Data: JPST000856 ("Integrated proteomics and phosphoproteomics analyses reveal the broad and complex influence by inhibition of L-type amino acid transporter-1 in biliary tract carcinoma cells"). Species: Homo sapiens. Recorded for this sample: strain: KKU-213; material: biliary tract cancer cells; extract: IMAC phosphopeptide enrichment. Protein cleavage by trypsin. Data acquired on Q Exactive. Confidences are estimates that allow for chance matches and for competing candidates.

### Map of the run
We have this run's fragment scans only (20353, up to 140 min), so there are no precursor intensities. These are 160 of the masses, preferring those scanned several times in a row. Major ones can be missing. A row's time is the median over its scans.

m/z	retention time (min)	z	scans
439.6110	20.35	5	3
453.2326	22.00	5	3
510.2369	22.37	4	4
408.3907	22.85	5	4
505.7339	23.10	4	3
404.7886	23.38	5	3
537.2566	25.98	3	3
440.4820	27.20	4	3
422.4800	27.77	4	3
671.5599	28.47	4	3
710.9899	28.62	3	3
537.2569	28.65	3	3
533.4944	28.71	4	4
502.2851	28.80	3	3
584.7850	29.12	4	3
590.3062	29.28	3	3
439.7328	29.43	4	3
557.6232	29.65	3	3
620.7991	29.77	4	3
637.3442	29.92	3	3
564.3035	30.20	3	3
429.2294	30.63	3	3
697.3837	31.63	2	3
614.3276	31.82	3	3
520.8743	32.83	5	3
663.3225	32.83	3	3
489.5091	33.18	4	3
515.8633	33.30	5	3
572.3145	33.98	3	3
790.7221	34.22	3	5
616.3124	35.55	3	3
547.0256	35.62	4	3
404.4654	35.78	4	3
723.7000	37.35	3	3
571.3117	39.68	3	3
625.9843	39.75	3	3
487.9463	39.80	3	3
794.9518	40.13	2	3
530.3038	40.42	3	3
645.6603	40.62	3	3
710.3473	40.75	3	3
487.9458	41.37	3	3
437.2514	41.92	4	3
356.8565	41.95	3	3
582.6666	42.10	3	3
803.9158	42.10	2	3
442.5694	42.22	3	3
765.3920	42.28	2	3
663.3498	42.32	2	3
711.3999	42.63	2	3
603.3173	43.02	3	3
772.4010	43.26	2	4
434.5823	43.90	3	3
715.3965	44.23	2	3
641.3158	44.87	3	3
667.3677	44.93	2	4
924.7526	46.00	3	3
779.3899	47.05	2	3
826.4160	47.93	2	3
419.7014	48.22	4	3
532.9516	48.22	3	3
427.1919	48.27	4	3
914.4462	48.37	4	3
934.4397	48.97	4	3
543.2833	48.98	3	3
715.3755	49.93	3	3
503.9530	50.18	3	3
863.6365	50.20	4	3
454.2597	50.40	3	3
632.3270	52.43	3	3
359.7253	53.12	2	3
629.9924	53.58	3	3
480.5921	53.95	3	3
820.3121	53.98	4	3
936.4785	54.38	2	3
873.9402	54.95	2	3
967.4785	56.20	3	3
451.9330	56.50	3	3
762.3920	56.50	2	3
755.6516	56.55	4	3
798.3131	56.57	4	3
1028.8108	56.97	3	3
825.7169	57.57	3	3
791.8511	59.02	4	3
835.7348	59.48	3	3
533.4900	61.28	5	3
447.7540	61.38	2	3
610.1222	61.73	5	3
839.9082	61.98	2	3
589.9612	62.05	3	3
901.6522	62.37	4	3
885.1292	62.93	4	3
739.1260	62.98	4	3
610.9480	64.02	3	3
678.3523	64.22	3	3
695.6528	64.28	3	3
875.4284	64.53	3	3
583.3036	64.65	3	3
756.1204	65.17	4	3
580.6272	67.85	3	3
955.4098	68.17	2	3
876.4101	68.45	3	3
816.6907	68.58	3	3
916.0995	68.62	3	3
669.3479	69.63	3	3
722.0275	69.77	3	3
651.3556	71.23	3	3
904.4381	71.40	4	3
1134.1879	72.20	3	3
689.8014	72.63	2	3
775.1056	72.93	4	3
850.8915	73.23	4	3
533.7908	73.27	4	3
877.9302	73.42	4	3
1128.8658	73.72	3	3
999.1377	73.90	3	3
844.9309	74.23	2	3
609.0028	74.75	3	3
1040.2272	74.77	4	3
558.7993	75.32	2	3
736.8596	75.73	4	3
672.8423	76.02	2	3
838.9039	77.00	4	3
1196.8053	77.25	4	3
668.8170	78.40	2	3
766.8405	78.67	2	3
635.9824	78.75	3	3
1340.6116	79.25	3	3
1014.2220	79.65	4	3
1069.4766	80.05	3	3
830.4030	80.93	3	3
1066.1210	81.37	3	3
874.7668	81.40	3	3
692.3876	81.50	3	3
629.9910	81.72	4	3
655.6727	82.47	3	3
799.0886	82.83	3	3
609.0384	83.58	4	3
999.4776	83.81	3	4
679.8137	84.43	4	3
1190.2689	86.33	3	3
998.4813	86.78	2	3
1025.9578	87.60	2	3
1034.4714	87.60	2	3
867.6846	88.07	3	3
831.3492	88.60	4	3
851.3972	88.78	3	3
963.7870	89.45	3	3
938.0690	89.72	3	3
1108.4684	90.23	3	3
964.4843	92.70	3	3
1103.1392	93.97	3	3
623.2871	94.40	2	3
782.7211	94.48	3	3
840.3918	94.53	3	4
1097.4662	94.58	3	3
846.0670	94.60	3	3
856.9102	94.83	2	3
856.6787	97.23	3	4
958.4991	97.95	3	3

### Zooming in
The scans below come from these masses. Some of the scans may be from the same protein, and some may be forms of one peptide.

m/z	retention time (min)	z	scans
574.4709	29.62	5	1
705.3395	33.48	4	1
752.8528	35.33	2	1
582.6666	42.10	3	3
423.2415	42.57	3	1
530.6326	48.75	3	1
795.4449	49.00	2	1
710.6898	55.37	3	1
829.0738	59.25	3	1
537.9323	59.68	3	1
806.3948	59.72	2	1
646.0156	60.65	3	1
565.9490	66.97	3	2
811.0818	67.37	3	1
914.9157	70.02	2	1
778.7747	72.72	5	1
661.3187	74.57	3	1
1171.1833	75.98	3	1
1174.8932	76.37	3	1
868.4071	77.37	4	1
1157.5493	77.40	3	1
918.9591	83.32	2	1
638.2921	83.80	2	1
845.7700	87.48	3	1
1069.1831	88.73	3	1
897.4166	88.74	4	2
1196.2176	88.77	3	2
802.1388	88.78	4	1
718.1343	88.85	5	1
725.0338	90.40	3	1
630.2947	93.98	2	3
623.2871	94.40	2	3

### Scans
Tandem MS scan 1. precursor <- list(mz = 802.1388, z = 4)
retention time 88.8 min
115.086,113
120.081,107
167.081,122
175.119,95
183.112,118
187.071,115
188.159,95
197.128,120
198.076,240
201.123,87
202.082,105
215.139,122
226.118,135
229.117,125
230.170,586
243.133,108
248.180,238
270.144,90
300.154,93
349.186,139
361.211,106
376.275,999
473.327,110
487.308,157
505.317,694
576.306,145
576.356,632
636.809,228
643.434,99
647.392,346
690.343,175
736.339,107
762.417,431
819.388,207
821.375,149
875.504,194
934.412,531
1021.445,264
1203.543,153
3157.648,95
Best match: (+229.16)-MTNNEDSLS(+79.97)PTSSTLSNLELDAAEK(+229.16)
Reliability: likely
Close rivals: (+229.16)-MTNNEDSLSPTS(+79.97)STLSNLELDAAEK(+229.16), unlikely; (+229.16)-MTNNEDSLSPTSS(+79.97)TLSNLELDAAEK(+229.16), unlikely; (+229.16)-MTNNEDSLSPTSSTLS(+79.97)NLELDAAEK(+229.16), unlikely
From: Myocardin-related transcription factor B (MRTFB, Q9ULH7)
Annotated peaks (best match): {"376.28": "y1", "505.32": "y2", "576.36": "y3", "647.39": "y4", "762.42": "y5", "875.50": "y6", "361.21": "b1", "576.31": "b3", "690.34": "b4", "819.39": "b5", "934.41": "b6", "1021.45": "b7", "487.31": "y2-H2O", "1203.54": "b9-H3PO4", "183.11": "int SL-H2O", "187.07": "int DA", "197.13": "int TL-H2O", "201.12": "int SL", "202.08": "int SN", "215.14": "int TL", "229.12": "int LD", "243.13": "int LE", "300.15": "int LDA", "230.17": "whole tag"}

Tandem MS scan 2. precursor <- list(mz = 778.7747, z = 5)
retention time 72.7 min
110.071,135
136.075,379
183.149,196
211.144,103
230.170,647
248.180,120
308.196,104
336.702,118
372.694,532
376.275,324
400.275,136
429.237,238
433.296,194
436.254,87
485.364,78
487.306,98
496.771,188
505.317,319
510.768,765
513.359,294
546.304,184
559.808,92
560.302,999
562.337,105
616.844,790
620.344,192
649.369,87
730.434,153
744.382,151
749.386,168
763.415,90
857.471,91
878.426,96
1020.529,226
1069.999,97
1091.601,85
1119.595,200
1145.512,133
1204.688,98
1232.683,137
Best match: (+229.16)-RENDLYVLPPLQEEEK(+229.16)HS(+79.97)S(+79.97)EEEDEK(+229.16)
Reliability: probable
Close rivals: -
From: DNA excision repair protein ERCC-5 (ERCC5, P28715)
Annotated peaks: {"376.28": "y1", "505.32": "y2", "620.34": "y3", "749.39": "y4", "878.43": "y5", "744.38": "b4", "372.69": "b4²⁺", "857.47": "b5", "429.24": "b5²⁺", "1020.53": "b6", "510.77": "b6²⁺", "1119.60": "b7", "560.30": "b7²⁺", "1232.68": "b8", "616.84": "b8²⁺", "487.31": "y2-H2O", "1091.60": "a7", "1204.69": "a8", "183.15": "int LP-CO", "211.14": "int LP", "308.20": "int LPP", "436.25": "int PPLQ", "110.07": "immonium H", "136.08": "immonium Y", "230.17": "whole tag"}

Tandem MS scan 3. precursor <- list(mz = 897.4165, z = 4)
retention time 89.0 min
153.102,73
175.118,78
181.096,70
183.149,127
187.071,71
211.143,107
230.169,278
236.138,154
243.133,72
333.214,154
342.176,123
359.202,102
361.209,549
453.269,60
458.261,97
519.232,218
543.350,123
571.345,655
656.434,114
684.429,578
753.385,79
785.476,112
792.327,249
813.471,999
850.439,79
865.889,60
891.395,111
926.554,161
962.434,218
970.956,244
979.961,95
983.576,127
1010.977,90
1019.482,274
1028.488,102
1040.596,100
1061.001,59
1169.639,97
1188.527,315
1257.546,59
Best match: (+229.16)-MPLLELGGETT(+79.97)PPLSTERS(+79.97)PEAVGSEC(+57.02)PSR
Reliability: likely
Close rivals: (+229.16)-MPLLELGGET(+79.97)TPPLSTERS(+79.97)PEAVGSEC(+57.02)PSR, unlikely
From: Beta/gamma crystallin domain-containing protein 1 (CRYBG1, Q9Y4K1)
Annotated peaks (best match): {"175.12": "y1", "359.20": "y3", "519.23": "y4", "792.33": "y7", "891.40": "y8", "962.43": "y9", "1188.53": "y11", "361.21": "b1", "458.26": "b2", "571.35": "b3", "684.43": "b4", "813.47": "b5", "926.55": "b6", "983.58": "b7", "1040.60": "b8", "1169.64": "b9", "342.18": "y3-NH3", "1257.55": "y12-H3PO4", "865.89": "y16-H3PO4²⁺", "970.96": "y18-H3PO4²⁺", "1019.48": "y19-H3PO4²⁺", "333.21": "a1", "543.35": "a3", "656.43": "a4", "785.48": "a5", "183.15": "int PL-CO", "187.07": "int GE", "211.14": "int PL", "243.13": "int LE", "453.27": "int PLLE", "230.17": "whole tag"}

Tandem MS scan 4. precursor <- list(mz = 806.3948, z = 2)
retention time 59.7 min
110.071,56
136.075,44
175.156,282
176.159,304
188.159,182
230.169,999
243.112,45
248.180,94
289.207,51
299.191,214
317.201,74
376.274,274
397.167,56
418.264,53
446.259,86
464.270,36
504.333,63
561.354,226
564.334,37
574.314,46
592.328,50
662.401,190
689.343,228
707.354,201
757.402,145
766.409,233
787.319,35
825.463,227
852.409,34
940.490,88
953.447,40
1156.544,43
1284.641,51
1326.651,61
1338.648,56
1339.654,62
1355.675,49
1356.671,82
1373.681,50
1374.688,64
Best match: (+229.16)-S(+79.97)FQDYTGQK(+229.16)
Reliability: confident
Close rivals: -
From: Zinc finger CCHC domain-containing protein 17 (ZCCHC17, Q9NP64)
Annotated peaks: {"376.27": "y1", "504.33": "y2", "561.35": "y3", "662.40": "y4", "825.46": "y5", "940.49": "y6", "397.17": "b1", "787.32": "b4", "446.26": "b2-H3PO4", "574.31": "b3-H3PO4", "689.34": "b4-H3PO4", "852.41": "b5-H3PO4", "953.45": "b6-H3PO4", "757.40": "precursor-H3PO4²⁺", "136.08": "immonium Y", "230.17": "whole tag"}

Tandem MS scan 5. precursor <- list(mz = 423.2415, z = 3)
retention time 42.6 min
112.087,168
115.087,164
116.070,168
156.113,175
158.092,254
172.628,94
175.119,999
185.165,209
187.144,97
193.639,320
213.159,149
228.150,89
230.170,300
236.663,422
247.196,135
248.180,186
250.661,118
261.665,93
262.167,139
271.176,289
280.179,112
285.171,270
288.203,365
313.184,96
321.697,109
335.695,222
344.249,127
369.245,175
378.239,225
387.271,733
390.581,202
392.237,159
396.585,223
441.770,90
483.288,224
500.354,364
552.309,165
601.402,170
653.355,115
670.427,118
Best match: (+229.16)-RNS(+79.97)TIVLR
Reliability: confident
Close rivals: -
From: Neuron navigator 1 (NAV1, Q8NEY1)
Annotated peaks: {"175.12": "y1", "288.20": "y2", "387.27": "y3", "500.35": "y4", "601.40": "y5", "193.64": "b1²⁺", "250.66": "b2²⁺", "158.09": "y1-NH3", "271.18": "y2-NH3", "670.43": "y6-H3PO4", "483.29": "b2-NH3", "285.17": "b3-H3PO4²⁺", "335.70": "b4-H3PO4²⁺", "392.24": "b5-H3PO4²⁺", "441.77": "b6-H3PO4²⁺", "390.58": "precursor-H3PO4³⁺", "185.17": "int IV-CO", "213.16": "int IV", "112.09": "immonium R-NH3", "230.17": "whole tag"}

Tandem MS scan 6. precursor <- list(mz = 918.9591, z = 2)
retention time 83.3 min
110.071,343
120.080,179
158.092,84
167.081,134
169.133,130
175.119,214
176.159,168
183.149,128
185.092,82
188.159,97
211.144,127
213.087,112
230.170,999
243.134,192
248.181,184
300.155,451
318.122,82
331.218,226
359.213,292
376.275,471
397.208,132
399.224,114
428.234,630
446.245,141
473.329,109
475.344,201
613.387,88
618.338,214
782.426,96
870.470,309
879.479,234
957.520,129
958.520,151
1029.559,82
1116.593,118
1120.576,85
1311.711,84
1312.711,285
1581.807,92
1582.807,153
Best match: (+229.16)-ES(+79.97)PVSAPLEGLIC(+57.02)R
Reliability: likely
Close rivals: (+229.16)-ESPVS(+79.97)APLEGLIC(+57.02)R, unlikely
From: Nuclear receptor corepressor 1 (NCOR1, O75376)
Annotated peaks (best match): {"175.12": "y1", "618.34": "y5", "957.52": "y8", "1311.71": "y12", "359.21": "b1", "158.09": "y1-NH3", "318.12": "y2-NH3", "428.23": "b2-H3PO4", "782.43": "b6-H3PO4", "879.48": "b7-H3PO4", "331.22": "a1", "300.16": "int LEG", "397.21": "int PLEG", "230.17": "whole tag", "958.52": "y8 13C"}

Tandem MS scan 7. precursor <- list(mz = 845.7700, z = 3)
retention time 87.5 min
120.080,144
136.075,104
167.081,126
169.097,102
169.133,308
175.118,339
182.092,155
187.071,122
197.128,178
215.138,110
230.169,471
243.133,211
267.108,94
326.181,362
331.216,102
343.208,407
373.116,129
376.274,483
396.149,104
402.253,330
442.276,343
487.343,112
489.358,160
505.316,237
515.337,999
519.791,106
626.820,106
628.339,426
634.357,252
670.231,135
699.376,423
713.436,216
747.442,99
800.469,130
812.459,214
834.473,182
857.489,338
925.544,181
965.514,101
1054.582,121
Best match: (+229.16)-TALPTSGS(+79.97)SAGELELLAGEVPAR
Reliability: possible
Close rivals: (+229.16)-TALPTSGSS(+79.97)AGELELLAGEVPAR, possible
From: Epsin-1 (EPN1, Q9Y6I3)
Annotated peaks (best match): {"175.12": "y1", "343.21": "y3", "442.28": "y4", "628.34": "y6", "699.38": "y7", "812.46": "y8", "925.54": "y9", "1054.58": "y10", "331.22": "b1", "402.25": "b2", "515.34": "b3", "713.44": "b5", "800.47": "b6", "857.49": "b7", "326.18": "y3-NH3", "487.34": "a3", "169.10": "int PA", "169.13": "int VP-CO", "187.07": "int GE", "197.13": "int VP", "215.14": "int EL-CO", "243.13": "int EL", "230.17": "whole tag"}

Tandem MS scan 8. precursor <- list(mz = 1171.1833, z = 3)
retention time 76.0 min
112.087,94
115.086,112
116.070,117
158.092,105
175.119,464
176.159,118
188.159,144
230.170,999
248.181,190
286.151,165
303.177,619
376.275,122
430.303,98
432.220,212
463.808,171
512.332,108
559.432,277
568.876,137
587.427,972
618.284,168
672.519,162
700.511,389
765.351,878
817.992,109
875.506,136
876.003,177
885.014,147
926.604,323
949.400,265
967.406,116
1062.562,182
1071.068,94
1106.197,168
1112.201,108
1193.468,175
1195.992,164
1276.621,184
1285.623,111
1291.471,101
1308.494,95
Best match: (+229.16)-K(+229.16)LPEPLSWRS(+79.97)DEEDEDS(+79.97)DFGEEQR
Reliability: likely
Close rivals: (+229.16)-K(+229.16)LPEPLS(+79.97)WRSDEEDEDS(+79.97)DFGEEQR, unlikely
From: Glycerol-3-phosphate acyltransferase 1, mitochondrial (GPAM, Q9HCL2)
Annotated peaks (best match): {"175.12": "y1", "303.18": "y2", "432.22": "y3", "618.28": "y5", "765.35": "y6", "587.43": "b1", "700.51": "b2", "926.60": "b4", "463.81": "b4²⁺", "512.33": "b5²⁺", "568.88": "b6²⁺", "158.09": "y1-NH3", "286.15": "y2-NH3", "949.40": "y8-H3PO4", "1193.47": "y10-H3PO4", "1308.49": "y11-H3PO4", "817.99": "b10-H3PO4²⁺", "875.51": "b11-H3PO4²⁺", "559.43": "a1", "672.52": "a2", "112.09": "immonium R-NH3", "230.17": "whole tag", "876.00": "b11-H3PO4²⁺ 13C"}

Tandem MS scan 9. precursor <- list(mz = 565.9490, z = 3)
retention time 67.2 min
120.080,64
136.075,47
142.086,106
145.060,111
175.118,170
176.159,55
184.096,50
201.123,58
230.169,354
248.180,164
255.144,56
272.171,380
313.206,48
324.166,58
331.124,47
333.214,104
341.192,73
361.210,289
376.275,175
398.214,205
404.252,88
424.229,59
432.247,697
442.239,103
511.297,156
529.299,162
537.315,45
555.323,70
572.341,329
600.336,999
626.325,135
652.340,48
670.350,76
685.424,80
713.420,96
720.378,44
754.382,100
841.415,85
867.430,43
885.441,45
Best match: (+229.16)-MAAGPEPPEWEPR
Reliability: unlikely
Close rivals: -
From: E3 ubiquitin-protein ligase RNF187 (RNF187, Q5TA31), if the peptide is right
Annotated peaks: {"175.12": "y1", "272.17": "y2", "361.21": "b1", "432.25": "b2", "255.14": "y2-NH3", "333.21": "a1", "404.25": "a2", "230.17": "whole tag"}

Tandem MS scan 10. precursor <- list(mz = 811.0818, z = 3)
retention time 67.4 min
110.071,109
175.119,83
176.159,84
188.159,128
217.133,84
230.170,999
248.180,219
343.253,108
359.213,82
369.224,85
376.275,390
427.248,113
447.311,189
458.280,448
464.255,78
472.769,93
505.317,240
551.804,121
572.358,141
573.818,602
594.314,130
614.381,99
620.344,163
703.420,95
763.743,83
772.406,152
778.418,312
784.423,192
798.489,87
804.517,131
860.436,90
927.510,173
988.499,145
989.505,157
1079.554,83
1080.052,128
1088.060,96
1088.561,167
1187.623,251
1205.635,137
Best match: (+229.16)-LDRS(+79.97)FLEDTTPARDEK(+229.16)
Reliability: confident
Close rivals: -
From: Rab-like protein 6 (RABL6, Q3YEC7)
Annotated peaks: {"376.28": "y1", "505.32": "y2", "620.34": "y3", "472.77": "y6²⁺", "573.82": "y8²⁺", "343.25": "b1", "458.28": "b2", "614.38": "b3", "927.51": "y6-NH3", "464.26": "y6-NH3²⁺", "860.44": "y13-H3PO4²⁺", "1187.62": "b8-H3PO4", "594.31": "b8-H3PO4²⁺", "778.42": "precursor-H3PO4³⁺", "230.17": "whole tag"}

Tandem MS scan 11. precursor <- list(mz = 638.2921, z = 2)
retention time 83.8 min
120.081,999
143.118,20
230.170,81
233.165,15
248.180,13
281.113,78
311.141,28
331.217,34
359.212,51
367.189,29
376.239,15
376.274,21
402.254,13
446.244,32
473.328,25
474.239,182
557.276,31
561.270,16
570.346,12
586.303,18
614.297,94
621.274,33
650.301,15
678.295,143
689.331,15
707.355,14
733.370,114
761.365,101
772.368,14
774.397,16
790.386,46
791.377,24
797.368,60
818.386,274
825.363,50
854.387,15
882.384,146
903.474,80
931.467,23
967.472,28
Best match: (+229.16)-EDM(+15.99)GFGLFD
Reliability: confident
Close rivals: -
From: Putative ribosomal protein uL10-like (RPLP0P6, Q8NHW5) (or a close relative)
Annotated peaks: {"281.11": "y2", "359.21": "b1", "474.24": "b2", "621.27": "b3", "678.30": "b4", "825.36": "b5", "882.38": "b6", "557.28": "b3-CH4SO", "614.30": "b4-CH4SO", "761.37": "b5-CH4SO", "818.39": "b6-CH4SO", "931.47": "b7-CH4SO", "331.22": "a1", "446.24": "a2", "650.30": "a4", "797.37": "a5", "854.39": "a6", "120.08": "immonium F", "230.17": "whole tag"}

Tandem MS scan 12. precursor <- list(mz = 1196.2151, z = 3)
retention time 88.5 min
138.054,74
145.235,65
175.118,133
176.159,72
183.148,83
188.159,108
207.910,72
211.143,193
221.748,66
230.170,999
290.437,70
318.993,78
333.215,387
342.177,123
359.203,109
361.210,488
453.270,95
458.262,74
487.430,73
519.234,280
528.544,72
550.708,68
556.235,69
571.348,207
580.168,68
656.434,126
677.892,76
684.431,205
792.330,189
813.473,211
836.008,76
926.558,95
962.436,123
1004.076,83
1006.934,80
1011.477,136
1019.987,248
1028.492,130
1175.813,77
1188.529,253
Best match: (+229.16)-MPLLELGGET(+79.97)T(+79.97)PPLSTERSPEAVGSEC(+57.02)PSR
Reliability: possible
Close rivals: (+229.16)-MPLLELGGETT(+79.97)PPLSTERS(+79.97)PEAVGSEC(+57.02)PSR, unlikely; (+229.16)-MPLLELGGETTPPLS(+79.97)TERS(+79.97)PEAVGSEC(+57.02)PSR, unlikely; (+229.16)-MPLLELGGET(+79.97)TPPLSTERS(+79.97)PEAVGSEC(+57.02)PSR, unlikely
From: Beta/gamma crystallin domain-containing protein 1 (CRYBG1, Q9Y4K1), if the peptide is right
Annotated peaks (best match): {"175.12": "y1", "359.20": "y3", "519.23": "y4", "792.33": "y7", "962.44": "y9", "1188.53": "y11", "1028.49": "y19²⁺", "361.21": "b1", "458.26": "b2", "571.35": "b3", "684.43": "b4", "813.47": "b5", "926.56": "b6", "342.18": "y3-NH3", "1019.99": "y19-NH3²⁺", "333.22": "a1", "656.43": "a4", "183.15": "int PL-CO", "211.14": "int PL", "453.27": "int PLLE", "230.17": "whole tag"}

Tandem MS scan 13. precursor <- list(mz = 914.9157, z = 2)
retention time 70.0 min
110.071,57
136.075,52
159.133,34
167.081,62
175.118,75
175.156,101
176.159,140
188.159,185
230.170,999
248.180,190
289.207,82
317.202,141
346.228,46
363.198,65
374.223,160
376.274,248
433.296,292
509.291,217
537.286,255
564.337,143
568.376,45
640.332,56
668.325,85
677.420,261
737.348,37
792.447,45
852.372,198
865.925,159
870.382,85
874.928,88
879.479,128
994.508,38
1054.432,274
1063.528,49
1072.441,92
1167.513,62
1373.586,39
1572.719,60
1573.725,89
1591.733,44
Best match: (+229.16)-SGYMS(+79.97)DSDLMGK(+229.16)
Reliability: probable
Close rivals: (+229.16)-SGYMSDS(+79.97)DLMGK(+229.16), unlikely
From: Neuron navigator 1 (NAV1, Q8NEY1)
Annotated peaks (best match): {"376.27": "y1", "433.30": "y2", "564.34": "y3", "677.42": "y4", "792.45": "y5", "879.48": "y6", "994.51": "y7", "317.20": "b1", "374.22": "b2", "537.29": "b3", "668.33": "b4", "1063.53": "y8-H3PO4", "737.35": "b5-H3PO4", "852.37": "b6-H3PO4", "1054.43": "b8-H3PO4", "1167.51": "b9-H3PO4", "289.21": "a1", "346.23": "a2", "509.29": "a3", "640.33": "a4", "865.93": "precursor-H3PO4²⁺", "136.08": "immonium Y", "230.17": "whole tag"}

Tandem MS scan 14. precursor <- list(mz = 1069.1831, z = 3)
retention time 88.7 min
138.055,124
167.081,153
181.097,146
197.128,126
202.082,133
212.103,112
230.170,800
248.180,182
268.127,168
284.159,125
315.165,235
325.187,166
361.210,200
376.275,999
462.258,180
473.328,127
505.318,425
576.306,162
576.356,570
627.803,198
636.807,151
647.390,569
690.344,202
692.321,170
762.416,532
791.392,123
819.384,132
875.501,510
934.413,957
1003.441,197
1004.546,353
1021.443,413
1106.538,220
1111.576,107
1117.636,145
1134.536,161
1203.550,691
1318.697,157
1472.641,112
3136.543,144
Best match: (+229.16)-MTNNEDSLS(+79.97)PTSSTLSNLELDAAEK(+229.16)
Reliability: likely
Close rivals: (+229.16)-MTNNEDSLSPTS(+79.97)STLSNLELDAAEK(+229.16), unlikely; (+229.16)-MTNNEDSLSPTSS(+79.97)TLSNLELDAAEK(+229.16), unlikely
From: Myocardin-related transcription factor B (MRTFB, Q9ULH7)
Annotated peaks (best match): {"376.28": "y1", "505.32": "y2", "576.36": "y3", "647.39": "y4", "762.42": "y5", "875.50": "y6", "1004.55": "y7", "1117.64": "y8", "1318.70": "y10", "361.21": "b1", "462.26": "b2", "576.31": "b3", "690.34": "b4", "819.38": "b5", "934.41": "b6", "1021.44": "b7", "1134.54": "b8", "1003.44": "b7-H2O", "1203.55": "b9-H3PO4", "791.39": "a5", "1106.54": "a8", "202.08": "int SN", "315.17": "int LSN", "230.17": "whole tag"}

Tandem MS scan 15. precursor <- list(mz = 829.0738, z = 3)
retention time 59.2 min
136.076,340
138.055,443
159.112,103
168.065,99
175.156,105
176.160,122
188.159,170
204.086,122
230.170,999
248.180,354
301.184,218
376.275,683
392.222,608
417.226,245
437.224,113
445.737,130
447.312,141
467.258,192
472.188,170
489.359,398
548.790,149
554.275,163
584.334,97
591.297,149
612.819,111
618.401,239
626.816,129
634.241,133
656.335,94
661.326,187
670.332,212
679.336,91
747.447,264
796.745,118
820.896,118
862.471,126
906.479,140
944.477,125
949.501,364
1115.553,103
Best match: (+229.16)-SQRYS(+79.97)GAYGASVSDEELK(+229.16)
Reliability: confident
Close rivals: -
From: MICOS complex subunit MIC19 (CHCHD3, Q9NX63)
Annotated peaks: {"376.28": "y1", "489.36": "y2", "618.40": "y3", "747.45": "y4", "862.47": "y5", "949.50": "y6", "301.18": "b3²⁺", "584.33": "b3-NH3", "417.23": "b5-H3PO4²⁺", "445.74": "b6-H3PO4²⁺", "591.30": "b9-H3PO4²⁺", "626.82": "b10-H3PO4²⁺", "670.33": "b11-H3PO4²⁺", "820.90": "b14-H3PO4²⁺", "136.08": "immonium Y", "230.17": "whole tag"}

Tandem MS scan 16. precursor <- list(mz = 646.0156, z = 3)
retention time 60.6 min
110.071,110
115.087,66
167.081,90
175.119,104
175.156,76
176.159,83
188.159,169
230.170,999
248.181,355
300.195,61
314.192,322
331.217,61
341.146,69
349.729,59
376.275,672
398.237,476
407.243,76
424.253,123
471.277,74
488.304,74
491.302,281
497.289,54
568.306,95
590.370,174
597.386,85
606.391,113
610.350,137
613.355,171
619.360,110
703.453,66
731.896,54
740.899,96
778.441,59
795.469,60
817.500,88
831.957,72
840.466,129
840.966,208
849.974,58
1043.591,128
Best match: (+229.16)-PGSRVS(+79.97)PENLVDK(+229.16)
Reliability: confident
Close rivals: -
From: Nuclear receptor corepressor 1 (NCOR1, O75376)
Annotated peaks: {"376.28": "y1", "491.30": "y2", "590.37": "y3", "703.45": "y4", "817.50": "y5", "1043.59": "y7", "471.28": "b3", "314.19": "b4²⁺", "610.35": "b4-NH3", "795.47": "b6-H3PO4", "398.24": "b6-H3PO4²⁺", "568.31": "b9-H3PO4²⁺", "731.90": "b12-H3PO4²⁺", "613.36": "precursor-H3PO4³⁺", "341.15": "int PEN", "230.17": "whole tag"}

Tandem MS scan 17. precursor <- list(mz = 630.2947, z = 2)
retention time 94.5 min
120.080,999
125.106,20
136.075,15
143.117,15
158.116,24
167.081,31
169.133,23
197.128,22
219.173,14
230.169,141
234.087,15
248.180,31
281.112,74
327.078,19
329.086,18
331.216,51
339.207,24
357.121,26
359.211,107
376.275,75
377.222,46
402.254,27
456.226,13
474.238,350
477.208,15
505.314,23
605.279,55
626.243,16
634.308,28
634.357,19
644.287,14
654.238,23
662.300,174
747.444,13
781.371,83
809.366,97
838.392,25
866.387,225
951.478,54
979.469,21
Relative to scan 11, this peptide measures about 15.99 Da lighter. Recurring here: that scan's b1, b2 and y2. Moved by the same mass: that scan's b3 to 605.28, b4 to 662.30, b5 to 809.37, b6 to 866.39.
Best match: (+229.16)-EDMGFGLFD
Reliability: confident
Close rivals: -
From: Putative ribosomal protein uL10-like (RPLP0P6, Q8NHW5) (or a close relative)
Annotated peaks: {"281.11": "y2", "359.21": "b1", "474.24": "b2", "605.28": "b3", "662.30": "b4", "809.37": "b5", "866.39": "b6", "979.47": "b7", "456.23": "b2-H2O", "644.29": "b4-H2O", "331.22": "a1", "634.31": "a4", "781.37": "a5", "838.39": "a6", "951.48": "a7", "120.08": "immonium F", "230.17": "whole tag"}

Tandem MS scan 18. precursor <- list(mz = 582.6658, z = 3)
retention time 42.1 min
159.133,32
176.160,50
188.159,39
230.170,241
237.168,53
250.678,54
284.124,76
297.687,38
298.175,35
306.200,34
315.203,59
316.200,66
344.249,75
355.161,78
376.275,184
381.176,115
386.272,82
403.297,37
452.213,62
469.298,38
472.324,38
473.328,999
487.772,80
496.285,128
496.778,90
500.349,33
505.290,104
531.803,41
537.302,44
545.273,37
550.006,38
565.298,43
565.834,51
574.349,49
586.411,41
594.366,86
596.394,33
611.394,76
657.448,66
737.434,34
Best match: (+229.16)-RRS(+79.97)PPADAIPK(+229.16)
Reliability: confident
Close rivals: -
From: Isoform 2 of Regulator of chromosome condensation (RCC1, P18754-2) (or a close relative)
Annotated peaks: {"376.28": "y1", "473.33": "y2", "237.17": "y2²⁺", "586.41": "y3", "657.45": "y4", "386.27": "b1", "545.27": "b7²⁺", "611.39": "b3-H3PO4", "306.20": "b3-H3PO4²⁺", "496.29": "b7-H3PO4²⁺", "531.80": "b8-H3PO4²⁺", "550.01": "precursor-H3PO4³⁺", "284.12": "int PAD", "355.16": "int PADA", "381.18": "int PPAD", "452.21": "int PPADA", "565.30": "int PPADAI", "230.17": "whole tag"}

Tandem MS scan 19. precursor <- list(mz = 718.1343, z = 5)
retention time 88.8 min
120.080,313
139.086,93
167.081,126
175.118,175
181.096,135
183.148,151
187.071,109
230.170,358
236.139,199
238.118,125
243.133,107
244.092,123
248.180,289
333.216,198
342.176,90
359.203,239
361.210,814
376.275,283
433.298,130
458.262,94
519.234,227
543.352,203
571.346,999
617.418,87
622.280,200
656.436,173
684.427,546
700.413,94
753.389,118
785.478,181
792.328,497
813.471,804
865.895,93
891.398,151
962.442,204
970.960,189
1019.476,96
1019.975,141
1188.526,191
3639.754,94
Best match: (+229.16)-MPLLELGGETT(+79.97)PPLSTERS(+79.97)PEAVGSEC(+57.02)PSR
Reliability: possible
Close rivals: (+229.16)-MPLLELGGET(+79.97)TPPLSTERS(+79.97)PEAVGSEC(+57.02)PSR, unlikely; (+229.16)-MPLLELGGETT(+79.97)PPLS(+79.97)TERSPEAVGSEC(+57.02)PSR, unlikely; (+229.16)-MPLLELGGETT(+79.97)PPLST(+79.97)ERSPEAVGSEC(+57.02)PSR, unlikely
From: Beta/gamma crystallin domain-containing protein 1 (CRYBG1, Q9Y4K1)
Annotated peaks (best match): {"175.12": "y1", "359.20": "y3", "519.23": "y4", "792.33": "y7", "891.40": "y8", "1188.53": "y11", "361.21": "b1", "458.26": "b2", "571.35": "b3", "684.43": "b4", "813.47": "b5", "342.18": "y3-NH3", "865.90": "y16-H3PO4²⁺", "970.96": "y18-H3PO4²⁺", "1019.48": "y19-H3PO4²⁺", "333.22": "a1", "543.35": "a3", "656.44": "a4", "785.48": "a5", "187.07": "int GE", "243.13": "int LE", "244.09": "int GGE", "230.17": "whole tag", "1019.98": "y19-H3PO4²⁺ 13C"}

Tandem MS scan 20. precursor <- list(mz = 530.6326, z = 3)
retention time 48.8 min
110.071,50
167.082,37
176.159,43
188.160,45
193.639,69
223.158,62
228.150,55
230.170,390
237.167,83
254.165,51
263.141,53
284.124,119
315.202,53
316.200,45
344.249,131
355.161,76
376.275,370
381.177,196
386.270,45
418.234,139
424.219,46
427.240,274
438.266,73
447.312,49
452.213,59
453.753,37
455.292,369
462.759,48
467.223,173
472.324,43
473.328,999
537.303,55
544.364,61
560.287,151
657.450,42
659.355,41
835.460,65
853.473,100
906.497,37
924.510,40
Against scan 18, the neutral mass is about 156.10 Da lighter. The peaks in common include scan 18's b1, y1, y2, y2²⁺ and y4. Moved by the same mass, divided by the ion's charge: that scan's b7²⁺ to 467.22 (b6²⁺ here).
Best match: (+229.16)-RS(+79.97)PPADAIPK(+229.16)
Reliability: confident
Close rivals: -
From: Isoform 2 of Regulator of chromosome condensation (RCC1, P18754-2) (or a close relative)
Annotated peaks: {"376.28": "y1", "473.33": "y2", "237.17": "y2²⁺", "657.45": "y4", "386.27": "b1", "193.64": "b1²⁺", "467.22": "b6²⁺", "455.29": "b2-H3PO4", "228.15": "b2-H3PO4²⁺", "835.46": "b6-H3PO4", "418.23": "b6-H3PO4²⁺", "906.50": "b7-H3PO4", "453.75": "b7-H3PO4²⁺", "284.12": "int PAD", "355.16": "int PADA", "381.18": "int PPAD", "452.21": "int PPADA", "230.17": "whole tag"}

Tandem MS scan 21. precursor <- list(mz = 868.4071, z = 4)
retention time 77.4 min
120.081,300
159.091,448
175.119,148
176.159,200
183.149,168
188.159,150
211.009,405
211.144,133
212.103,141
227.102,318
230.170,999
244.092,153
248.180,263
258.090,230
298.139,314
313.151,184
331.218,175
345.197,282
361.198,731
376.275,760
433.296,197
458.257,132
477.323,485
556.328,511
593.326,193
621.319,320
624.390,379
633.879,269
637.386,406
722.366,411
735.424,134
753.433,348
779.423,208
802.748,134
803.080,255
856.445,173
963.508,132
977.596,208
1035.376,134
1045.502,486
Best match: (+229.16)-TPQPGS(+79.97)PSPNTPC(+57.02)LPEAAVSQPGSAVASDWR
Reliability: possible
Close rivals: (+229.16)-TPQPGSPS(+79.97)PNTPC(+57.02)LPEAAVSQPGSAVASDWR, unlikely
From: Telomere length regulation protein TEL2 homolog (TELO2, Q9Y4R8), if the peptide is right
Annotated peaks (best match): {"175.12": "y1", "361.20": "y2", "1045.50": "y10", "331.22": "b1", "556.33": "b3", "779.42": "b6-H3PO4", "963.51": "b8-H3PO4", "298.14": "int PEA", "313.15": "int PNT", "159.09": "immonium W", "230.17": "whole tag"}

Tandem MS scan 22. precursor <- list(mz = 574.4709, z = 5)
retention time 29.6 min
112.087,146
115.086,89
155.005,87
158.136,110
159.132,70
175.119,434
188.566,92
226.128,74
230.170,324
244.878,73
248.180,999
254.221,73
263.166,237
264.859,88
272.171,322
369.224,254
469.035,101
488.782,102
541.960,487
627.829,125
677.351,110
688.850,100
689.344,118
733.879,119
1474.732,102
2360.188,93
Best match: unassigned

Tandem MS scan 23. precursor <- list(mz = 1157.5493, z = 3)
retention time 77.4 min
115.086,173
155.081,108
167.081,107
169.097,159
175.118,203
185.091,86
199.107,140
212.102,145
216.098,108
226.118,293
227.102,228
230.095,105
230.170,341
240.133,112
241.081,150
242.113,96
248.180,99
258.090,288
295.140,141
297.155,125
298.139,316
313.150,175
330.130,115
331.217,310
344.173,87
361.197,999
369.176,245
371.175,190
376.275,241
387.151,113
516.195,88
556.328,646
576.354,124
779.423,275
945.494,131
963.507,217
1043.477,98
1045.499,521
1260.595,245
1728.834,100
Best match: (+229.16)-TPQPGS(+79.97)PSPNTPC(+57.02)LPEAAVSQPGSAVASDWR
Reliability: likely
Close rivals: (+229.16)-TPQPGSPS(+79.97)PNTPC(+57.02)LPEAAVSQPGSAVASDWR, unlikely
From: Telomere length regulation protein TEL2 homolog (TELO2, Q9Y4R8)
Annotated peaks (best match): {"175.12": "y1", "361.20": "y2", "1045.50": "y10", "1260.60": "y12", "331.22": "b1", "556.33": "b3", "344.17": "y2-NH3", "779.42": "b6-H3PO4", "963.51": "b8-H3PO4", "1043.48": "b8-H2O", "155.08": "int PG", "167.08": "int PS-H2O", "185.09": "int PS", "199.11": "int TP", "212.10": "int PN", "216.10": "int NT", "226.12": "int PQ", "227.10": "int PE", "230.10": "int PC(+57.02)-CO", "242.11": "int PGS", "258.09": "int PC(+57.02)", "295.14": "int PNT-H2O", "298.14": "int PEA", "313.15": "int PNT", "369.18": "int PEAA", "371.18": "int PC(+57.02)L", "230.17": "whole tag"}

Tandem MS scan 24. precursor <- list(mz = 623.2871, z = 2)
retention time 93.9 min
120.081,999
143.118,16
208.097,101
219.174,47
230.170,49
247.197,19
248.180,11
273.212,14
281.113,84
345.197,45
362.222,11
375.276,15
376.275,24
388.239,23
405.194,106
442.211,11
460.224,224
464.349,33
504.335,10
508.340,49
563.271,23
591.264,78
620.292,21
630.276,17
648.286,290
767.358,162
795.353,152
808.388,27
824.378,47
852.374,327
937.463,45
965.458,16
Best match: (+229.16)-DDMGFGLFD
Reliability: confident
Close rivals: -
From: Large ribosomal subunit protein P2 (RPLP2, P05387) (or a close relative)
Annotated peaks: {"281.11": "y2", "345.20": "b1", "460.22": "b2", "591.26": "b3", "648.29": "b4", "795.35": "b5", "852.37": "b6", "965.46": "b7", "442.21": "b2-H2O", "630.28": "b4-H2O", "563.27": "a3", "620.29": "a4", "767.36": "a5", "824.38": "a6", "937.46": "a7", "120.08": "immonium F", "230.17": "whole tag"}

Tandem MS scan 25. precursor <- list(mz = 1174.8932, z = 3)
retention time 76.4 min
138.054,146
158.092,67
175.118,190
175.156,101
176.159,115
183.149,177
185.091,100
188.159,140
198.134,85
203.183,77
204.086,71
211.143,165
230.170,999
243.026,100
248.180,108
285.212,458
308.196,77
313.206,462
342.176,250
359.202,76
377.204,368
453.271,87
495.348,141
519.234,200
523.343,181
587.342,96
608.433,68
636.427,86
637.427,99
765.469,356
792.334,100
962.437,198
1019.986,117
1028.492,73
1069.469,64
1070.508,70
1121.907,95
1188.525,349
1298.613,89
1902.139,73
Best match: (+229.16)-M(+15.99)PLLELGGETT(+79.97)PPLSTERSPEAVGSEC(+57.02)PSR
Reliability: possible
Close rivals: (+229.16)-M(+15.99)PLLELGGET(+79.97)TPPLSTERSPEAVGSEC(+57.02)PSR, unlikely; (+229.16)-M(+15.99)PLLELGGETTPPLSTERS(+79.97)PEAVGSEC(+57.02)PSR, unlikely
From: Beta/gamma crystallin domain-containing protein 1 (CRYBG1, Q9Y4K1)
Annotated peaks (best match): {"175.12": "y1", "359.20": "y3", "519.23": "y4", "792.33": "y7", "962.44": "y9", "1188.53": "y11", "1028.49": "y19²⁺", "377.20": "b1", "587.34": "b3", "158.09": "y1-NH3", "342.18": "y3-NH3", "1019.99": "y19-NH3²⁺", "1298.61": "y25-H3PO4²⁺", "523.34": "b3-CH4SO", "636.43": "b4-CH4SO", "765.47": "b5-CH4SO", "308.20": "int PPL", "453.27": "int PLLE", "230.17": "whole tag"}

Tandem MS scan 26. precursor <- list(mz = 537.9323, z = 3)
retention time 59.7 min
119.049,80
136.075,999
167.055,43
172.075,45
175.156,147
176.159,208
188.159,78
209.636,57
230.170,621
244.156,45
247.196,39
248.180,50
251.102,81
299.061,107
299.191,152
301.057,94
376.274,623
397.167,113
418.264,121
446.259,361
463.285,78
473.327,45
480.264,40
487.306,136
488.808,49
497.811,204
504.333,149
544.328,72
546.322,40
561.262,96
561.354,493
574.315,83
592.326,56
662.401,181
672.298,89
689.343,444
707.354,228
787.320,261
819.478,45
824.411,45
The same neutral mass as scan 4, in a different charge state and at about the same time. The peaks in common include that scan's b1, b4, y1, y2, y3 and y4.
Best match: (+229.16)-S(+79.97)FQDYTGQK(+229.16)
Reliability: confident
Close rivals: -
From: Zinc finger CCHC domain-containing protein 17 (ZCCHC17, Q9NP64)
Annotated peaks: {"376.27": "y1", "504.33": "y2", "561.35": "y3", "662.40": "y4", "397.17": "b1", "672.30": "b3", "787.32": "b4", "487.31": "y2-NH3", "244.16": "y2-NH3²⁺", "544.33": "y3-NH3", "446.26": "b2-H3PO4", "574.32": "b3-H3PO4", "689.34": "b4-H3PO4", "136.08": "immonium Y", "230.17": "whole tag"}

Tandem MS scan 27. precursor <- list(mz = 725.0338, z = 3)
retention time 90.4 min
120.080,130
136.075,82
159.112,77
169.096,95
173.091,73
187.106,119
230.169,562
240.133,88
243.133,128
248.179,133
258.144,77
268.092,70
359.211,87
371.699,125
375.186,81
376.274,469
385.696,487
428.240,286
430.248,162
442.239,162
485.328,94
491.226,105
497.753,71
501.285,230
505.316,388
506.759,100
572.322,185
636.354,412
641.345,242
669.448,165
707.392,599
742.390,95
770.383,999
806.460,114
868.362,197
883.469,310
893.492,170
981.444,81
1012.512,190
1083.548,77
Best match: (+229.16)-EAAAS(+79.97)EIEAVSVAMEK(+229.16)
Reliability: confident
Close rivals: -
From: DNA excision repair protein ERCC-5 (ERCC5, P28715)
Annotated peaks: {"376.27": "y1", "505.32": "y2", "636.35": "y3", "707.39": "y4", "806.46": "y5", "893.49": "y6", "359.21": "b1", "430.25": "b2", "501.29": "b3", "572.32": "b4", "868.36": "b6", "981.44": "b7", "641.35": "b5-H3PO4", "770.38": "b6-H3PO4", "883.47": "b7-H3PO4", "1012.51": "b8-H3PO4", "1083.55": "b9-H3PO4", "159.11": "int VS-CO", "169.10": "int VS-H2O", "187.11": "int VS", "240.13": "int AVS-H2O", "243.13": "int EI", "258.14": "int AVS", "230.17": "whole tag"}

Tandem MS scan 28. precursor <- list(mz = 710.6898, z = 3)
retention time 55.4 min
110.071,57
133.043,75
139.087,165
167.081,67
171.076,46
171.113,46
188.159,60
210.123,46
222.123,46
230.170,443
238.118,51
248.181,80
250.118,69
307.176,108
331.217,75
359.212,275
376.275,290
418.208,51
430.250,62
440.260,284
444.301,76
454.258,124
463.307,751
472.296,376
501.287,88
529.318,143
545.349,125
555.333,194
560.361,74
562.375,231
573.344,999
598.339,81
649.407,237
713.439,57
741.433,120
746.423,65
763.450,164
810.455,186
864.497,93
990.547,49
Best match: (+229.16)-ELTPAS(+79.97)PTC(+57.02)TNSVSK(+229.16)
Reliability: confident
Close rivals: -
From: DNA excision repair protein ERCC-5 (ERCC5, P28715)
Annotated peaks: {"376.28": "y1", "463.31": "y2", "562.38": "y3", "649.41": "y4", "763.45": "y5", "864.50": "y6", "359.21": "b1", "472.30": "b2", "573.34": "b3", "741.43": "b5", "746.42": "y5-NH3", "555.33": "b3-H2O", "810.46": "b6-H3PO4", "331.22": "a1", "444.30": "a2", "545.35": "a3", "713.44": "a5", "133.04": "immonium C(cam)", "230.17": "whole tag"}

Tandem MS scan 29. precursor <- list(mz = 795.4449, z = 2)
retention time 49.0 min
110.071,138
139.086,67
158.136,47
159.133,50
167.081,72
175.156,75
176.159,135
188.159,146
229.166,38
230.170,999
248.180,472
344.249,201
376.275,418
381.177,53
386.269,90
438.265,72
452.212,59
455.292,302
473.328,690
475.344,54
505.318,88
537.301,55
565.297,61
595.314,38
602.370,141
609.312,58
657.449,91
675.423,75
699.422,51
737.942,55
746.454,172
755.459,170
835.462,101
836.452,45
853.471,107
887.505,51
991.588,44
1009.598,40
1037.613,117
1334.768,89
Same neutral mass as scan 20, at another charge and at about the same time. Shared peaks include that scan's b1, y1, y2 and y4.
Best match: (+229.16)-RS(+79.97)PPADAIPK(+229.16)
Reliability: confident
Close rivals: -
From: Isoform 2 of Regulator of chromosome condensation (RCC1, P18754-2) (or a close relative)
Annotated peaks: {"376.28": "y1", "473.33": "y2", "657.45": "y4", "1037.61": "y8", "386.27": "b1", "455.29": "b2-H3PO4", "835.46": "b6-H3PO4", "746.45": "precursor-H3PO4²⁺", "381.18": "int PPAD", "452.21": "int PPADA", "565.30": "int PPADAI", "230.17": "whole tag"}

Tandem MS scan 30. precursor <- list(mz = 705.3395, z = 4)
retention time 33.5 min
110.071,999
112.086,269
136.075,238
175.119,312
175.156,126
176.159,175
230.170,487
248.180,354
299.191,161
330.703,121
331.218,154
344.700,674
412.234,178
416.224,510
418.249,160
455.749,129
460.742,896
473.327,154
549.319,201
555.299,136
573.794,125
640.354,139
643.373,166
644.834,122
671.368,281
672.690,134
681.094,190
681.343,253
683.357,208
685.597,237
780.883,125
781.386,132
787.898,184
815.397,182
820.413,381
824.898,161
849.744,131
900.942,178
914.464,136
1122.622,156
Best match: (+229.16)-TSNRYS(+79.97)PESQAQSVHHQRPGSR
Reliability: probable
Close rivals: -
From: Nuclear receptor corepressor 1 (NCOR1, O75376)
Annotated peaks: {"175.12": "y1", "416.22": "y4", "644.83": "y11²⁺", "787.90": "y14²⁺", "900.94": "y16²⁺", "331.22": "b1", "418.25": "b2", "344.70": "b4²⁺", "555.30": "y5-NH3", "683.36": "y6-NH3", "820.41": "y7-NH3", "671.37": "b4-NH3", "460.74": "b6-H3PO4²⁺", "573.79": "b8-H3PO4²⁺", "780.88": "b12-H3PO4²⁺", "110.07": "immonium H", "112.09": "immonium R-NH3", "136.08": "immonium Y", "230.17": "whole tag", "781.39": "b12-H3PO4²⁺ 13C"}

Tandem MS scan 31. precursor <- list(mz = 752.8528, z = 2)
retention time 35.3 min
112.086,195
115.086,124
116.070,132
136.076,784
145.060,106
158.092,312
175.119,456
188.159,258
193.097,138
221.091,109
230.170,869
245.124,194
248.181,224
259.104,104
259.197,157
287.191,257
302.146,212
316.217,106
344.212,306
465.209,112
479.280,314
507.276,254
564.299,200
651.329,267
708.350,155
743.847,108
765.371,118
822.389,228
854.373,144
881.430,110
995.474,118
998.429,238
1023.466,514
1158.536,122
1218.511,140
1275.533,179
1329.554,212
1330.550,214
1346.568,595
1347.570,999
Best match: (+229.16)-GGYGSGGGSGGYGSR
Reliability: confident
Close rivals: -
From: Heterogeneous nuclear ribonucleoprotein A3 (HNRNPA3, P51991)
Annotated peaks: {"175.12": "y1", "854.37": "y10", "998.43": "y12", "1218.51": "y14", "287.19": "b1", "344.21": "b2", "507.28": "b3", "564.30": "b4", "651.33": "b5", "708.35": "b6", "765.37": "b7", "822.39": "b8", "1023.47": "b11", "158.09": "y1-NH3", "245.12": "y2-NH3", "302.15": "y3-NH3", "465.21": "y4-NH3", "259.20": "a1", "316.22": "a2", "479.28": "a3", "995.47": "a11", "743.85": "precursor-H2O²⁺", "145.06": "int GS", "193.10": "int GY-CO", "221.09": "int GY", "259.10": "int GSGG", "112.09": "immonium R-NH3", "136.08": "immonium Y", "230.17": "whole tag"}

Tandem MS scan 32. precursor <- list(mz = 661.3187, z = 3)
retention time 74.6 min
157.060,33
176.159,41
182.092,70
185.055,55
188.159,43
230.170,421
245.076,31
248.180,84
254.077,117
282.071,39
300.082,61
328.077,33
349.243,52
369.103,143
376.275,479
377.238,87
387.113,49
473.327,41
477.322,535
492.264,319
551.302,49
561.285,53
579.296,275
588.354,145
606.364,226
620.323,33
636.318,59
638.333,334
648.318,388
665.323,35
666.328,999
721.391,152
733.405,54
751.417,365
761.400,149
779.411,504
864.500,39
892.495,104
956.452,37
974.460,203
Best match: (+229.16)-FDSSLLS(+79.97)SDDETK(+229.16)
Reliability: likely
Close rivals: (+229.16)-FDSSLLSS(+79.97)DDETK(+229.16), unlikely
From: DNA excision repair protein ERCC-5 (ERCC5, P28715)
Annotated peaks (best match): {"376.28": "y1", "477.32": "y2", "606.36": "y3", "721.39": "y4", "377.24": "b1", "492.26": "b2", "579.30": "b3", "666.33": "b4", "779.41": "b5", "892.50": "b6", "588.35": "y3-H2O", "561.29": "b3-H2O", "648.32": "b4-H2O", "761.40": "b5-H2O", "349.24": "a1", "551.30": "a3", "638.33": "a4", "751.42": "a5", "864.50": "a6", "245.08": "int DE", "230.17": "whole tag"}

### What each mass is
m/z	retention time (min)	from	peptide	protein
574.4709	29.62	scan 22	unknown	-
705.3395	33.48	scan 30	(+229.16)-TSNRYS(+79.97)PESQAQSVHHQRPGSR	NCOR1
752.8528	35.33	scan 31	(+229.16)-GGYGSGGGSGGYGSR	HNRNPA3
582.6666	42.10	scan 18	(+229.16)-RRS(+79.97)PPADAIPK(+229.16)	RCC1 (or a close relative)
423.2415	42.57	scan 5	(+229.16)-RNS(+79.97)TIVLR	NAV1
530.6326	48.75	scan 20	(+229.16)-RS(+79.97)PPADAIPK(+229.16)	RCC1 (or a close relative)
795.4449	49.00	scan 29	(+229.16)-RS(+79.97)PPADAIPK(+229.16)	RCC1 (or a close relative)
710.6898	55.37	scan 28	(+229.16)-ELTPAS(+79.97)PTC(+57.02)TNSVSK(+229.16)	ERCC5
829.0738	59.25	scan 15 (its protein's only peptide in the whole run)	(+229.16)-SQRYS(+79.97)GAYGASVSDEELK(+229.16)	CHCHD3 (rests on one peptide)
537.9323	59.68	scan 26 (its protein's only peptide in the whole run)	(+229.16)-S(+79.97)FQDYTGQK(+229.16)	ZCCHC17 (rests on one peptide)
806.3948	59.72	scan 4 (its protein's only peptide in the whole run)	(+229.16)-S(+79.97)FQDYTGQK(+229.16)	ZCCHC17 (rests on one peptide)
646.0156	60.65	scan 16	(+229.16)-PGSRVS(+79.97)PENLVDK(+229.16)	NCOR1
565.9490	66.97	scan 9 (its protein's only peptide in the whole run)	(+229.16)-MAAGPEPPEWEPR (only a guess)	RNF187, if the peptide is right (rests on one peptide)
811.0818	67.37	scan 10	(+229.16)-LDRS(+79.97)FLEDTTPARDEK(+229.16)	RABL6
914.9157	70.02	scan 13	(+229.16)-SGYMS(+79.97)DSDLMGK(+229.16) (site uncertain)	NAV1
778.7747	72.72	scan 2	(+229.16)-RENDLYVLPPLQEEEK(+229.16)HS(+79.97)S(+79.97)EEEDEK(+229.16)	ERCC5
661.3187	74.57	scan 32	(+229.16)-FDSSLLS(+79.97)SDDETK(+229.16) (site uncertain)	ERCC5
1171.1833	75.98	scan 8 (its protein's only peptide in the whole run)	(+229.16)-K(+229.16)LPEPLSWRS(+79.97)DEEDEDS(+79.97)DFGEEQR (site uncertain)	GPAM (rests on one peptide)
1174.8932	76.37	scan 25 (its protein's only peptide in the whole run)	(+229.16)-M(+15.99)PLLELGGETT(+79.97)PPLSTERSPEAVGSEC(+57.02)PSR (site uncertain)	CRYBG1 (rests on one peptide)
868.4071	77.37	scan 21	(+229.16)-TPQPGS(+79.97)PSPNTPC(+57.02)LPEAAVSQPGSAVASDWR (uncertain)	TELO2, if the peptide is right
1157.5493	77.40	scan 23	(+229.16)-TPQPGS(+79.97)PSPNTPC(+57.02)LPEAAVSQPGSAVASDWR (site uncertain)	TELO2
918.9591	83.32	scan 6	(+229.16)-ES(+79.97)PVSAPLEGLIC(+57.02)R (site uncertain)	NCOR1
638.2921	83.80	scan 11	(+229.16)-EDM(+15.99)GFGLFD	RPLP0P6 (or a close relative)
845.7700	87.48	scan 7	(+229.16)-TALPTSGS(+79.97)SAGELELLAGEVPAR (site uncertain)	EPN1
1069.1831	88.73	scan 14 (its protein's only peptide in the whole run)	(+229.16)-MTNNEDSLS(+79.97)PTSSTLSNLELDAAEK(+229.16) (site uncertain)	MRTFB (rests on one peptide)
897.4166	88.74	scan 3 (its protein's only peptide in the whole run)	(+229.16)-MPLLELGGETT(+79.97)PPLSTERS(+79.97)PEAVGSEC(+57.02)PSR (site uncertain)	CRYBG1 (rests on one peptide)
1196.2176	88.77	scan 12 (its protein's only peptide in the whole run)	(+229.16)-MPLLELGGET(+79.97)T(+79.97)PPLSTERSPEAVGSEC(+57.02)PSR (uncertain)	CRYBG1, if the peptide is right (rests on one peptide)
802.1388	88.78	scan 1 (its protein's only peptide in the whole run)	(+229.16)-MTNNEDSLS(+79.97)PTSSTLSNLELDAAEK(+229.16) (site uncertain)	MRTFB (rests on one peptide)
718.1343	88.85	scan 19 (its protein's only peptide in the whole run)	(+229.16)-MPLLELGGETT(+79.97)PPLSTERS(+79.97)PEAVGSEC(+57.02)PSR (site uncertain)	CRYBG1 (rests on one peptide)
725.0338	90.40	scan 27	(+229.16)-EAAAS(+79.97)EIEAVSVAMEK(+229.16)	ERCC5
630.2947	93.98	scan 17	(+229.16)-EDMGFGLFD	RPLP0P6 (or a close relative)
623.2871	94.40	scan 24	(+229.16)-DDMGFGLFD	RPLP2 (or a close relative)

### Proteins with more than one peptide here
- Scans 2, 27, 28 and 32: 4 peptides of DNA excision repair protein ERCC-5 (ERCC5, P28715). These scans cover residues 139-163, 521-535, 556-568 and 1028-1043 of its 1186 residues.
- Scans 5 and 13: 2 peptides of Neuron navigator 1 (NAV1, Q8NEY1). These scans cover residues 387-398 and 450-457 of its 1877 residues.
- Scans 6, 16 and 30: 3 peptides of Nuclear receptor corepressor 1 (NCOR1, O75376). These scans cover residues 1262-1275 and 2097-2127 of its 2440 residues.
- Scans 18, 20 and 29: 2 peptides of Isoform 2 of Regulator of chromosome condensation (RCC1, P18754-2). These scans cover residues 9-19 of its 452 residues. Each could also come from a close relative.